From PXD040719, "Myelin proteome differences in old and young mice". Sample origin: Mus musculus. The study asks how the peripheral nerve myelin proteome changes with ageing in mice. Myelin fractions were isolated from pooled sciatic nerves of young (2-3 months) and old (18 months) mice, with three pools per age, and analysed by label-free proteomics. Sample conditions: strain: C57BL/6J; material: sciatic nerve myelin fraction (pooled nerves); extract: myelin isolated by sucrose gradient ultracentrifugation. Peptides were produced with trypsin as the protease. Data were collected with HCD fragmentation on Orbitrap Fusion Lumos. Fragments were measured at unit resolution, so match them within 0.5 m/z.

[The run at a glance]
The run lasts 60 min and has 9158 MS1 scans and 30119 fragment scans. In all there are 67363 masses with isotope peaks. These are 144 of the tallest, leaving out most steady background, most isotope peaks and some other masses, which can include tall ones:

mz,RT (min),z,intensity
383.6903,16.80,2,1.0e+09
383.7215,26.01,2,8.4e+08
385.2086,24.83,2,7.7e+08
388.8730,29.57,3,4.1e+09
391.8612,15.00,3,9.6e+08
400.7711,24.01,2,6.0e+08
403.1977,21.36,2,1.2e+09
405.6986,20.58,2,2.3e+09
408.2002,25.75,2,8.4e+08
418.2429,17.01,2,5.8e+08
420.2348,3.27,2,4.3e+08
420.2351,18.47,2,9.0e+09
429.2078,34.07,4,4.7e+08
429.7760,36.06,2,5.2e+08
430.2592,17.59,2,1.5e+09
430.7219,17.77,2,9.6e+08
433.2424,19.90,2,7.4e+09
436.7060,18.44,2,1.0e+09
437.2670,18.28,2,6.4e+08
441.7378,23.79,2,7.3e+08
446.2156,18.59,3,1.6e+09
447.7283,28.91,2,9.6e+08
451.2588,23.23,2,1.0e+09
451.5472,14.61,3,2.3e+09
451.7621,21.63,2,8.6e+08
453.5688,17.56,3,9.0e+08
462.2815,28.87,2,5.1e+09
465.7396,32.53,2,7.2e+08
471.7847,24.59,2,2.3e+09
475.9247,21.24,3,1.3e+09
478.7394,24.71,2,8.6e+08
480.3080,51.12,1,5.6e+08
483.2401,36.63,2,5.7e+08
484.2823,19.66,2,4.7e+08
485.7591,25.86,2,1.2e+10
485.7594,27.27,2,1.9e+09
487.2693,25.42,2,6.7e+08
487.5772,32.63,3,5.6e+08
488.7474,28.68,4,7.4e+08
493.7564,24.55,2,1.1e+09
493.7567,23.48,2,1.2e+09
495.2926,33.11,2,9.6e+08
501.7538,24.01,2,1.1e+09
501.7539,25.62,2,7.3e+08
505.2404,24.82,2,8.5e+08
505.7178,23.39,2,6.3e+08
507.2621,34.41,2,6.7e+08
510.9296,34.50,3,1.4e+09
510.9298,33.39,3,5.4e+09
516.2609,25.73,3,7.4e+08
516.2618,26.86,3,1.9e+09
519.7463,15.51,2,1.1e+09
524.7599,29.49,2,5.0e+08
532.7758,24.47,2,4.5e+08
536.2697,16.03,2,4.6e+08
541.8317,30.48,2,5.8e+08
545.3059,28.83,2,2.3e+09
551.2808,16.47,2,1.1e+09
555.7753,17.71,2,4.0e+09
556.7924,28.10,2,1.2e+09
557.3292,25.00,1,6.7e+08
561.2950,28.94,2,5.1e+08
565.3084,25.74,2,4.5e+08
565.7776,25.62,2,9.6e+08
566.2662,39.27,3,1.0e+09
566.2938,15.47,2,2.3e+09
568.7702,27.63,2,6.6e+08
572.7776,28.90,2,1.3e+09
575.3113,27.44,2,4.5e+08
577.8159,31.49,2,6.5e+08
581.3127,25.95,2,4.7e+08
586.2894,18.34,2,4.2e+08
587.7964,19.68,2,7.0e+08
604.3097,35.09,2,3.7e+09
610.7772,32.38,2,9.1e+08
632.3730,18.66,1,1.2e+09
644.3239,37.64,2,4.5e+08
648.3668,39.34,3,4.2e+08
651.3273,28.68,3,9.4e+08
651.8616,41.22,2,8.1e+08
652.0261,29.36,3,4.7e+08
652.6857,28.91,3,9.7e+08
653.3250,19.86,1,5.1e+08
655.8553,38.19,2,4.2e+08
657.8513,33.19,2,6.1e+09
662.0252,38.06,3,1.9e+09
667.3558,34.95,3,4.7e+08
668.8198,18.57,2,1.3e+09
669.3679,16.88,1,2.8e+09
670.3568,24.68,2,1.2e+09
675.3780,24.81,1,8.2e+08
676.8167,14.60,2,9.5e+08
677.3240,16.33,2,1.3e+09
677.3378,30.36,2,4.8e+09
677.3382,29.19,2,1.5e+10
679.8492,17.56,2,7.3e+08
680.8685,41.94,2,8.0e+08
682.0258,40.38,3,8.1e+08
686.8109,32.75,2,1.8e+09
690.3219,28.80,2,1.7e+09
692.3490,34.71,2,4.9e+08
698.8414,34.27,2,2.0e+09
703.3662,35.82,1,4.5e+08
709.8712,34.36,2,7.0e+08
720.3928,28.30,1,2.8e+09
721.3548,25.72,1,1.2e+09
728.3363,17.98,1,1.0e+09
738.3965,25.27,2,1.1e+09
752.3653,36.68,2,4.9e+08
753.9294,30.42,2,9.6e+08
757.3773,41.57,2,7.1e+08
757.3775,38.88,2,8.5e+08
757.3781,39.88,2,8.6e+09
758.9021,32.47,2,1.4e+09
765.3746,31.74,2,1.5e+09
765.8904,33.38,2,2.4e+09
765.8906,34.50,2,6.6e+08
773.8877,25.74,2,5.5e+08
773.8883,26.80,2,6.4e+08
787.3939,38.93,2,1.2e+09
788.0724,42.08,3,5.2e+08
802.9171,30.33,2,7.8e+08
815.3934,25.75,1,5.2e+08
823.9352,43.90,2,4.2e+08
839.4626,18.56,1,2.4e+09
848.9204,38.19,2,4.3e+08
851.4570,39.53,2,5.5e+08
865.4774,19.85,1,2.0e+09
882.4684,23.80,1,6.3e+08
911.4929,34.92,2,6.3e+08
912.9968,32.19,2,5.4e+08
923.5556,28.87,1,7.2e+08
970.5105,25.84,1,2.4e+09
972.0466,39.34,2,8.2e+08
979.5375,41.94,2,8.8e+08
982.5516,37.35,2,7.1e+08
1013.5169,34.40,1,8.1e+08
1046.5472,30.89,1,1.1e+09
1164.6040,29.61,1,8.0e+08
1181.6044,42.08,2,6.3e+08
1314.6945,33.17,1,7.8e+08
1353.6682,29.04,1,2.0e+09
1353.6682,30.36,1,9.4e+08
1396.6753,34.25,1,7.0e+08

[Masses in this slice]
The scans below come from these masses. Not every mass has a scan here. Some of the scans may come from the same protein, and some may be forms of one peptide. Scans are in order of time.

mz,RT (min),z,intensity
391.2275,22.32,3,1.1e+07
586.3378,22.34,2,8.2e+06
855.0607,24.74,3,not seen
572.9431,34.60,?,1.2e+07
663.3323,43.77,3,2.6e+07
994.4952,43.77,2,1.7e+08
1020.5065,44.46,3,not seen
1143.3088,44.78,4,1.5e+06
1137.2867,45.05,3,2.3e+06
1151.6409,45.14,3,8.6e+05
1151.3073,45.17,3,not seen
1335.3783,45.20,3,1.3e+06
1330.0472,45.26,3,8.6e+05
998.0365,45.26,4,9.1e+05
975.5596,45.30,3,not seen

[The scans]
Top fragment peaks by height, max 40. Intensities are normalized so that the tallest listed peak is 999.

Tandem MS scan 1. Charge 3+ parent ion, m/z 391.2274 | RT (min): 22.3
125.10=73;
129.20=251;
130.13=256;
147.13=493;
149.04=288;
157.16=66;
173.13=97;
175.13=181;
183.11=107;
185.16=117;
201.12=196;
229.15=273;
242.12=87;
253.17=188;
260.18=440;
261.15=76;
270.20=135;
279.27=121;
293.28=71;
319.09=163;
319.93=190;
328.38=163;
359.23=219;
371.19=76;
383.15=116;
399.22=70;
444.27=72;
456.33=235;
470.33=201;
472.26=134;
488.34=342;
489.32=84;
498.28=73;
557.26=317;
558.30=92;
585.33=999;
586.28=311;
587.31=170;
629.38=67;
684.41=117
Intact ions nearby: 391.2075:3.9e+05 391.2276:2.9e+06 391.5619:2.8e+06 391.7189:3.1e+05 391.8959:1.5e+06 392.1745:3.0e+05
Fragment ions: 147.13 [y1 +K], 260.18 [y2 +L], 359.23 [y3 +V], 488.34 [y4 +E], 270.20 [b2 +IR], 399.22 [b3 +E], 456.33 [b4 +G], 585.33 [b5 +E], 293.28 [b5^2+], 684.41 [b6 +V], 130.13 [y1-NH3], 470.33 [y4-H2O], 253.17 [b2-NH3], 371.19 [a3], 242.12 [a2 or y2-H2O], 489.32 [y4 isotope], 586.28 [b5 isotope]
Assignment: IREGEVEVLK
Confidence in the match: 0.99
Source protein: Caveolae-associated protein 1 (Cavin1, O54724)

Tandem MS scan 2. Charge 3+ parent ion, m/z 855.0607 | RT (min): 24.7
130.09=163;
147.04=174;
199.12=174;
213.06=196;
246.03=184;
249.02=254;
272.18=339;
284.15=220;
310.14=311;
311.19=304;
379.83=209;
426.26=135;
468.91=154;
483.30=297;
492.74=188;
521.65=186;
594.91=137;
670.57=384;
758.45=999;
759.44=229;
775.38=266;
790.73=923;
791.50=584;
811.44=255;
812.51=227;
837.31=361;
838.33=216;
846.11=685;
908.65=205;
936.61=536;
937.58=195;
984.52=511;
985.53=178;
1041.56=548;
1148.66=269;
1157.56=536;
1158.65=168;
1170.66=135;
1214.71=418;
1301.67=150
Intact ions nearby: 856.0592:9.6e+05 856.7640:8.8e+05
Fragment ions: 758.45 [y7], 379.83 [y7^2+], 984.52 [y9 +PE], 492.74 [y9^2+], 1041.56 [y10 +G], 1170.66 [y11 +E], 936.61 [b8], 468.91 [b8^2+], 1148.66 [b10 +PD], 790.73 [b15^2+], 759.44 [y7 isotope], 937.58 [b8 isotope], 985.53 [y9 isotope]
Assignment: VERPYSGFPDASSEGPEPTQGEAR
Confidence in the match: 0.90
Source protein: Caveolae-associated protein 1 (Cavin1, O54724)

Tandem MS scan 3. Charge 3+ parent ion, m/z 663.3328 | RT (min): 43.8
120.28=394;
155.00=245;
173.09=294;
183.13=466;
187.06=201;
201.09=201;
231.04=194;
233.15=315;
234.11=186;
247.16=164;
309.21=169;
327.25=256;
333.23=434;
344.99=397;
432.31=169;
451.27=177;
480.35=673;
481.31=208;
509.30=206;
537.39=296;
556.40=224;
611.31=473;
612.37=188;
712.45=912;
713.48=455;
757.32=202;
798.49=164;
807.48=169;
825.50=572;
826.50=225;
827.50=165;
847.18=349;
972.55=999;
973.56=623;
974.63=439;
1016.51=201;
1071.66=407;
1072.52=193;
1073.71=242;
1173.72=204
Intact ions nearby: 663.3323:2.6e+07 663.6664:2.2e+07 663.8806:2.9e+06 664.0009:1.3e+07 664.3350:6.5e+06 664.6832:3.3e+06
Fragment ions: 333.23 [y3 +GEK], 480.35 [y4 +F], 611.31 [y5 +M], 712.45 [y6 +T], 825.50 [y7 +L], 972.55 [y8 +F], 1071.66 [y9 +V], 201.09 [b2 +EA], 1016.51 [b10], 807.48 [y7-H2O], 183.13 [b2-H2O], 327.25 [b4-H2O], 537.39 [b6-H2O], 798.49 [b8-H2O], 173.09 [a2 or b4^2+], 120.28 [imm(F)], 481.31 [y4 isotope], 612.37 [y5 isotope], 713.48 [y6 isotope], 826.50 [y7 isotope], 973.56 [y8 isotope], 1072.52 [y9 isotope]
Assignment: EASGPINFTVFLTMFGEK
Confidence in the match: 0.99
Source protein: Myosin regulatory light chain 11 (Myl11, P97457)

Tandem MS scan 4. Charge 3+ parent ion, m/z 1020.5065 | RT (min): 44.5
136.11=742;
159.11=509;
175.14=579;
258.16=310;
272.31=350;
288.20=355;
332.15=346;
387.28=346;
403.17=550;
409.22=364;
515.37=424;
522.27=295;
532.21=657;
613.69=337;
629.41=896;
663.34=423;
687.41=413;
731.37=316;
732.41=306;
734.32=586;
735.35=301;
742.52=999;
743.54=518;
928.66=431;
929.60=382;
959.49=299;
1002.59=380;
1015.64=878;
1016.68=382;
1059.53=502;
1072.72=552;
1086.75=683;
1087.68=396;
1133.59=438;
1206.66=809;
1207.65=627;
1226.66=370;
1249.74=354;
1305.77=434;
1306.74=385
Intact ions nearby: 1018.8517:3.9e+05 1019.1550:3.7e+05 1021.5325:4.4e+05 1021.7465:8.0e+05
Fragment ions: 175.14 [y1 +R], 288.20 [y2 +I], 387.28 [y3 +V], 515.37 [y5 +GA], 629.41 [y6 +N], 742.52 [y7 +I], 928.66 [y8 +W], 1015.64 [y9 +S], 1086.75 [y10 +A], 1249.74 [y11 +Y], 272.31 [b3 +LGT], 403.17 [b4 +M], 532.21 [b5 +E], 959.49 [b9], 1072.72 [b10 +L], 1226.66 [b12-H2O], 1206.66 [b22-H2O^2+], 136.11 [imm(Y)], 159.11 [imm(W)], 743.54 [y7 isotope], 1016.68 [y9 isotope], 1087.68 [y10 isotope]
Assignment: LGTMEELANLATFLCSDYASWINGAVIR picked at isotope +1
Confidence in the match: 0.98
Source protein: 2,4-dienoyl-CoA reductase [(3E)-enoyl-CoA-producing], mitochondrial (Decr1, Q9CQ62)

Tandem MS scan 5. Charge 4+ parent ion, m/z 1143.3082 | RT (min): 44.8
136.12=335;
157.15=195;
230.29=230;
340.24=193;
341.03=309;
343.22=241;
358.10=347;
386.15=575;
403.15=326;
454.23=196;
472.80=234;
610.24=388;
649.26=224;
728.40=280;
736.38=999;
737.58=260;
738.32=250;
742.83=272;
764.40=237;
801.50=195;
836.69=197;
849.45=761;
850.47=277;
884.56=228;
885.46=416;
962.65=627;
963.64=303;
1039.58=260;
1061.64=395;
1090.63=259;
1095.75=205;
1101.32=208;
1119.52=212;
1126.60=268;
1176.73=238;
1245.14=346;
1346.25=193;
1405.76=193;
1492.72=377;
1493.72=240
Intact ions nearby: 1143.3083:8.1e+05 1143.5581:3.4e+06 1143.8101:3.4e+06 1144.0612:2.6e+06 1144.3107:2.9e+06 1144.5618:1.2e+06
Fragment ions: 403.15 [y3 +NNR], 649.26 [y5 +MD], 736.38 [y6 +S], 849.45 [y7 +L], 962.65 [y8 +I], 1061.64 [y9 +V], 1405.76 [y12 +ETN], 1492.72 [y13 +S], 157.15 [b1 +(carb)-L], 386.15 [b3 +DN], 884.56 [b7], 738.32 [b6-NH3], 358.10 [a3], 136.12 [imm(Y)], 737.58 [y6 isotope], 850.47 [y7 isotope], 963.64 [y8 isotope], 1493.72 [y13 isotope]
Assignment: (carb)-LDNLQQEIDFLTALYQAELSQMQTQISETNVILSMDNNR
Confidence in the match: 0.30
Source protein: Keratin, type II cytoskeletal 1 (KRT1, P04264, Homo sapiens) (or a close relative), a common contaminant, if the peptide is right

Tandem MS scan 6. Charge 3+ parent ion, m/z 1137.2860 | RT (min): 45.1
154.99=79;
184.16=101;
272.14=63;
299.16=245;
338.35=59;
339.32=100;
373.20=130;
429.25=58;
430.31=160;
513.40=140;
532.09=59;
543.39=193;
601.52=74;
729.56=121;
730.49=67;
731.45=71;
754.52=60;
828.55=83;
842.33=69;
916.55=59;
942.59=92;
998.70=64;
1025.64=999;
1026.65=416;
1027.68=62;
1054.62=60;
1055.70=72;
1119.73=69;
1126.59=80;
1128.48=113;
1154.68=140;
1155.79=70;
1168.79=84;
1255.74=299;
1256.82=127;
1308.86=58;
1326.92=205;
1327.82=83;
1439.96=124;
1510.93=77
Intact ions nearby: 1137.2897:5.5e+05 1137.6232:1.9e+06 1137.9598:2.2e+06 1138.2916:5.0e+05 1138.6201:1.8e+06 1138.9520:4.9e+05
Fragment ions: 601.52 [y5], 1025.64 [y9], 513.40 [y9^2+], 1154.68 [y10 +E], 1255.74 [y11 +T], 1326.92 [y12 +A], 1439.96 [y13 +L], 1510.93 [y14 +A], 998.70 [y19^2+], 299.16 [b3 +AVQ], 430.31 [b4 +M], 543.39 [b5 +L], 729.56 [b6 +W], 828.55 [b7 +V], 942.59 [b8 +N], 1055.70 [b9 +L], 1168.79 [b10 +I], 1128.48 [b21^2+], 1308.86 [y12-H2O], 1119.73 [b21-H2O^2+], 1026.65 [y9 isotope], 1155.79 [y10 isotope], 1256.82 [y11 isotope], 1327.82 [y12 isotope]
Assignment: AVQMLWVNLIMDTLASLALATEPPTESLLLR
Confidence in the match: 0.99
Source protein: Plasma membrane calcium-transporting ATPase 1 (Atp2b1, G5E829)

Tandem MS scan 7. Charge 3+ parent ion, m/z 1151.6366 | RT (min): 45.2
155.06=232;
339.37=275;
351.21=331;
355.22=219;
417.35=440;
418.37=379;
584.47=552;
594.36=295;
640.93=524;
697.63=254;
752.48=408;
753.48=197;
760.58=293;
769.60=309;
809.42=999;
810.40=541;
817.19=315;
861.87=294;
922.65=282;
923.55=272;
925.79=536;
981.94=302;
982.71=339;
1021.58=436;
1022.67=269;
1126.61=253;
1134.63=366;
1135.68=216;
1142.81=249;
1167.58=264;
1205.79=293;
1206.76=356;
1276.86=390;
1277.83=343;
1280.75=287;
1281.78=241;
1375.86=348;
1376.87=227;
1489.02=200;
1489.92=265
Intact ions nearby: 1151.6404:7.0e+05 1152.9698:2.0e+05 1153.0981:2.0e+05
Fragment ions: 351.21 [y3 +GFK], 594.36 [y5 +GW], 752.48 [y7 +GT], 809.42 [y8 +G], 922.65 [y9 +L], 1021.58 [y10 +V], 1134.63 [y11 +I], 1205.79 [y12 +A], 1276.86 [y13 +A], 1375.86 [y14 +V], 1489.02 [y15 +L], 1142.81 [y24^2+], 1167.58 [b12], 1280.75 [b13 +I], 640.93 [b13^2+], 697.63 [b14^2+ +I], 769.60 [b16^2+ +GS], 861.87 [b18^2+ +IA], 925.79 [b20^2+ +GA], 981.94 [b21^2+ +I], 760.58 [b16-H2O^2+], 1206.76 [b26-H2O^2+], 584.47 [b6 or b12^2+], 753.48 [y7 isotope], 810.40 [y8 isotope], 1022.67 [y10 isotope], 1135.68 [y11 isotope], 1277.83 [y13 isotope], 1281.78 [b13 isotope], 1376.87 [y14 isotope]
Assignment: DEGPKGPSATNLIIGSIAGAILVAAIVLGGTGWGFK picked at isotope +2
Confidence in the match: 0.95
Not ruled out: DEGPKGPSATN(deam)LIIGSIAGAILVAAIVLGGTGWGFK picked at isotope +1 0.05
Deamidation and a 13C precursor both add about 1 Da.
Source protein: Disintegrin and metalloproteinase domain-containing protein 23 (Adam23, Q9R1V7)

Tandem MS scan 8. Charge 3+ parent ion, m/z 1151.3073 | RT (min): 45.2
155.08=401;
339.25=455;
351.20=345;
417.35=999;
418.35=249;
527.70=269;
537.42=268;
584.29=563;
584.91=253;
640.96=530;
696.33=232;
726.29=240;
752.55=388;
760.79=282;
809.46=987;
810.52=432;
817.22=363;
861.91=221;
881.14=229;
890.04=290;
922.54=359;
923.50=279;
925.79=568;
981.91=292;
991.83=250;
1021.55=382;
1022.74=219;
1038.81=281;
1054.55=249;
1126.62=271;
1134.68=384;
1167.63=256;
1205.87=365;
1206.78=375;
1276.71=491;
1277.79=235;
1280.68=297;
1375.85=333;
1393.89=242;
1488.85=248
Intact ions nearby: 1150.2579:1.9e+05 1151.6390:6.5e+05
Fragment ions: 351.20 [y3 +GFK], 537.42 [y4 +W], 752.55 [y7 +GTG], 809.46 [y8 +G], 922.54 [y9 +L], 1021.55 [y10 +V], 1134.68 [y11 +I], 1205.87 [y12 +A], 1276.71 [y13 +A], 1375.85 [y14 +V], 1488.85 [y15 +L], 584.29 [b6], 1054.55 [b11], 527.70 [b11^2+], 1167.63 [b12 +L], 1280.68 [b13 +I], 640.96 [b13^2+], 1393.89 [b14 +I], 726.29 [b15^2+ +G], 861.91 [b18^2+ +SIA], 890.04 [b19^2+ +G], 925.79 [b20^2+ +A], 981.91 [b21^2+ +I], 1038.81 [b22^2+ +L], 881.14 [b19-H2O^2+], 1206.78 [b26-H2O^2+], 810.52 [y8 isotope], 1022.74 [y10 isotope], 1277.79 [y13 isotope]
Assignment: DEGPKGPSATNLIIGSIAGAILVAAIVLGGTGWGFK picked at isotope +1
Confidence in the match: 0.99
Source protein: Disintegrin and metalloproteinase domain-containing protein 23 (Adam23, Q9R1V7)

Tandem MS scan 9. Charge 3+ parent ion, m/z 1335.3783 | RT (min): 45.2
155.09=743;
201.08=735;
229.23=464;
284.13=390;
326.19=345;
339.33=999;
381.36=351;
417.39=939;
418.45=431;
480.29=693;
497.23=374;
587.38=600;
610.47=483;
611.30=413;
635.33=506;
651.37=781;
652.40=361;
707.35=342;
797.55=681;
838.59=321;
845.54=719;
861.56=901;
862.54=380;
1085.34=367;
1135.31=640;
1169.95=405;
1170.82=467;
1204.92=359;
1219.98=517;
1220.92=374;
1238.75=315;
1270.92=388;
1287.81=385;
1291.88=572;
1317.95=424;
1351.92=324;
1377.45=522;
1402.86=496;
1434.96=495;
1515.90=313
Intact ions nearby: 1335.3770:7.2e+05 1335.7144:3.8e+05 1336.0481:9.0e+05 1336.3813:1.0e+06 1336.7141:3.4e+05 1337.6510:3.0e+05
Fragment ions: 651.37 [y5], 861.56 [y7 +PL], 1238.75 [y10 +YVD], 1351.92 [y11 +L], 1377.45 [y24^2+], 229.23 [b2 +MP], 326.19 [b3 +P], 838.59 [b7], 707.35 [b6-H2O], 201.08 [a2], 652.40 [y5 isotope], 862.54 [y7 isotope]
Assignment: MPPWVNIWLLGSICLSMSLHFLILYVDPLPM(ox)IFK picked at isotope +1
Confidence in the match: 0.55
Not ruled out: MPPWVNIWLLGSICLSMSLHFLILYVDPLP(ox)MIFK picked at isotope +1 0.15; MPPWVNIWLLGSICLSMSLHFLILYVDP(ox)LPMIFK picked at isotope +1 0.15
These differ only in where the modification sits.
Source protein: Sarcoplasmic/endoplasmic reticulum calcium ATPase 1 (Atp2a1, Q8R429)

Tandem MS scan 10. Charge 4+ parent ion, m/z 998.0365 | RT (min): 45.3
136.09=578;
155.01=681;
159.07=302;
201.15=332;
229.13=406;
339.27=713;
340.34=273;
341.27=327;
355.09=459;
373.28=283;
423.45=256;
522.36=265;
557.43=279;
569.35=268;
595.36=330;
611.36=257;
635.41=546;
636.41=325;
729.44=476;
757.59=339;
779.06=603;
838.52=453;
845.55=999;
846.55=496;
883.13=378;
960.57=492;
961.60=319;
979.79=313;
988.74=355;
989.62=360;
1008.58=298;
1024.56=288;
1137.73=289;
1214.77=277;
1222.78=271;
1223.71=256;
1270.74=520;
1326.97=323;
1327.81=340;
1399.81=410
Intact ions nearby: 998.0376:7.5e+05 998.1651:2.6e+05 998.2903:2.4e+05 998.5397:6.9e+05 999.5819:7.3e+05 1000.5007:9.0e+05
Fragment ions: 635.41 [y5], 845.55 [y7 +PL], 423.45 [y7^2+], 960.57 [y8 +D], 1222.78 [y10 +YV], 988.74 [y26^3+], 229.13 [b2 +MP], 611.36 [b5 +PWV], 838.52 [b7 +NI], 1024.56 [b8 +W], 1137.73 [b9 +L], 569.35 [b9^2+], 1326.97 [b23^2+], 201.15 [a2], 136.09 [imm(Y)], 159.07 [imm(W)], 846.55 [y7 isotope], 961.60 [y8 isotope], 1223.71 [y10 isotope]
Assignment: MPPWVNIWLLGSICLSMSLHFLILYVDPLPMIFK picked at isotope +2
Confidence in the match: 0.90
Source protein: Sarcoplasmic/endoplasmic reticulum calcium ATPase 1 (Atp2a1, Q8R429)

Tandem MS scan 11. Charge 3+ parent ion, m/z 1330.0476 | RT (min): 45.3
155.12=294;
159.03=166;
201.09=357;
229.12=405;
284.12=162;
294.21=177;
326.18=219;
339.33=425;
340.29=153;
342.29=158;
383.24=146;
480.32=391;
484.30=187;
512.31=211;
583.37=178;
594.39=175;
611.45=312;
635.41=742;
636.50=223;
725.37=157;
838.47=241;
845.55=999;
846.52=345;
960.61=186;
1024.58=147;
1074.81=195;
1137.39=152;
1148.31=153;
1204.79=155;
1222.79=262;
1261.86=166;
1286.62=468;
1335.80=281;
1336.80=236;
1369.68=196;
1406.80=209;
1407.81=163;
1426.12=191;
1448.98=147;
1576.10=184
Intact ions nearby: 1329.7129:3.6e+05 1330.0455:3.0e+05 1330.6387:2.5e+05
Fragment ions: 294.21 [y2 +FK], 635.41 [y5 +PMI], 845.55 [y7 +PL], 960.61 [y8 +D], 1222.79 [y10 +YV], 1335.80 [y11 +L], 1448.98 [y12 +I], 1369.68 [y24^2+], 1426.12 [y25^2+ +L], 229.12 [b2 +MP], 326.18 [b3 +P], 512.31 [b4 +W], 611.45 [b5 +V], 725.37 [b6 +N], 838.47 [b7 +I], 1024.58 [b8 +W], 201.09 [a2], 484.30 [a4], 583.37 [a5], 1204.79 [b21-H2O^2+ or y10-H2O], 159.03 [imm(W)], 636.50 [y5 isotope], 846.52 [y7 isotope], 1336.80 [y11 isotope]
Assignment: MPPWVNIWLLGSICLSMSLHFLILYVDPLPMIFK picked at isotope +1
Confidence in the match: 0.90
Source protein: Sarcoplasmic/endoplasmic reticulum calcium ATPase 1 (Atp2a1, Q8R429)

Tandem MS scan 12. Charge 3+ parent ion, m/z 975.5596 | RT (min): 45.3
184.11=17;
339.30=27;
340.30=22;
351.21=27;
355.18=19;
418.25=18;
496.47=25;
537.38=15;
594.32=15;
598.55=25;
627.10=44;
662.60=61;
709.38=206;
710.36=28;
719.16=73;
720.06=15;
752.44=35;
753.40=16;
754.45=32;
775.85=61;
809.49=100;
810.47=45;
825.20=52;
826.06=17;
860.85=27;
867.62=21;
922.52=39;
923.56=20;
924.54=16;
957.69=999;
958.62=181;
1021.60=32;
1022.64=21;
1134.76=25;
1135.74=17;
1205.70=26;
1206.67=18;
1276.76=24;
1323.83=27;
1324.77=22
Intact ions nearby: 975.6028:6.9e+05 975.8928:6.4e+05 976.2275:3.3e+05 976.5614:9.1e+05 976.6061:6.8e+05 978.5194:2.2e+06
Fragment ions: 351.21 [y3 +GFK], 537.38 [y4 +W], 594.32 [y5 +G], 752.44 [y7 +GT], 809.49 [y8 +G], 922.52 [y9 +L], 1021.60 [y10 +V], 1134.76 [y11 +I], 1205.70 [y12 +A], 1276.76 [y13 +A], 957.69 [y20^2+], 754.45 [b8], 867.62 [b9 +I], 1323.83 [b15], 662.60 [b15^2+], 719.16 [b16^2+ +I], 825.20 [b18^2+ +LV], 860.85 [b19^2+ +A], 753.40 [y7 isotope], 810.47 [y8 isotope], 923.56 [y9 isotope], 1022.64 [y10 isotope], 1135.74 [y11 isotope], 1206.67 [y12 isotope], 1324.77 [b15 isotope]
Assignment: GPSATNLIIGSIAGAILVAAIVLGGTGWGFK
Confidence in the match: 0.98
Source protein: Disintegrin and metalloproteinase domain-containing protein 23 (Adam23, Q9R1V7)

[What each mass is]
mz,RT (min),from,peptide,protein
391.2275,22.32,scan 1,IREGEVEVLK,Cavin1
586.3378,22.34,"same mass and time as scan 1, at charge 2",IREGEVEVLK,Cavin1
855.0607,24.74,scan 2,VERPYSGFPDASSEGPEPTQGEAR,Cavin1
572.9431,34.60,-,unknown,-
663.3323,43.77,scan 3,EASGPINFTVFLTMFGEK,Myl11
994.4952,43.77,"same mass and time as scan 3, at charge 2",EASGPINFTVFLTMFGEK,Myl11
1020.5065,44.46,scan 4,LGTMEELANLATFLCSDYASWINGAVIR picked at isotope +1,Decr1
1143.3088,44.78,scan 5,(carb)-LDNLQQEIDFLTALYQAELSQMQTQISETNVILSMDNNR (only a guess),"KRT1 of Homo sapiens (or a close relative), a contaminant, if the peptide is right"
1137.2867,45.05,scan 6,AVQMLWVNLIMDTLASLALATEPPTESLLLR,Atp2b1
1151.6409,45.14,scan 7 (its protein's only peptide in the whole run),DEGPKGPSATNLIIGSIAGAILVAAIVLGGTGWGFK picked at isotope +2,Adam23 (rests on one peptide)
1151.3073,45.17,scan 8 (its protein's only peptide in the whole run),DEGPKGPSATNLIIGSIAGAILVAAIVLGGTGWGFK picked at isotope +1,Adam23 (rests on one peptide)
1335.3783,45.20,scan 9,MPPWVNIWLLGSICLSMSLHFLILYVDPLPM(ox)IFK picked at isotope +1 (site uncertain),Atp2a1
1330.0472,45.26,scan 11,MPPWVNIWLLGSICLSMSLHFLILYVDPLPMIFK picked at isotope +1,Atp2a1
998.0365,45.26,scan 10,MPPWVNIWLLGSICLSMSLHFLILYVDPLPMIFK picked at isotope +2,Atp2a1
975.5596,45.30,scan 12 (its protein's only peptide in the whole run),GPSATNLIIGSIAGAILVAAIVLGGTGWGFK,Adam23 (rests on one peptide)

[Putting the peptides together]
- Scans 1 and 2: 2 peptides of Caveolae-associated protein 1 (Cavin1, O54724). These scans cover residues 9-32 and 330-339 of its 392 residues.
- Scans 7, 8 and 12: 2 peptides of Disintegrin and metalloproteinase domain-containing protein 23 (Adam23, Q9R1V7). These scans cover residues 779-814 of its 829 residues.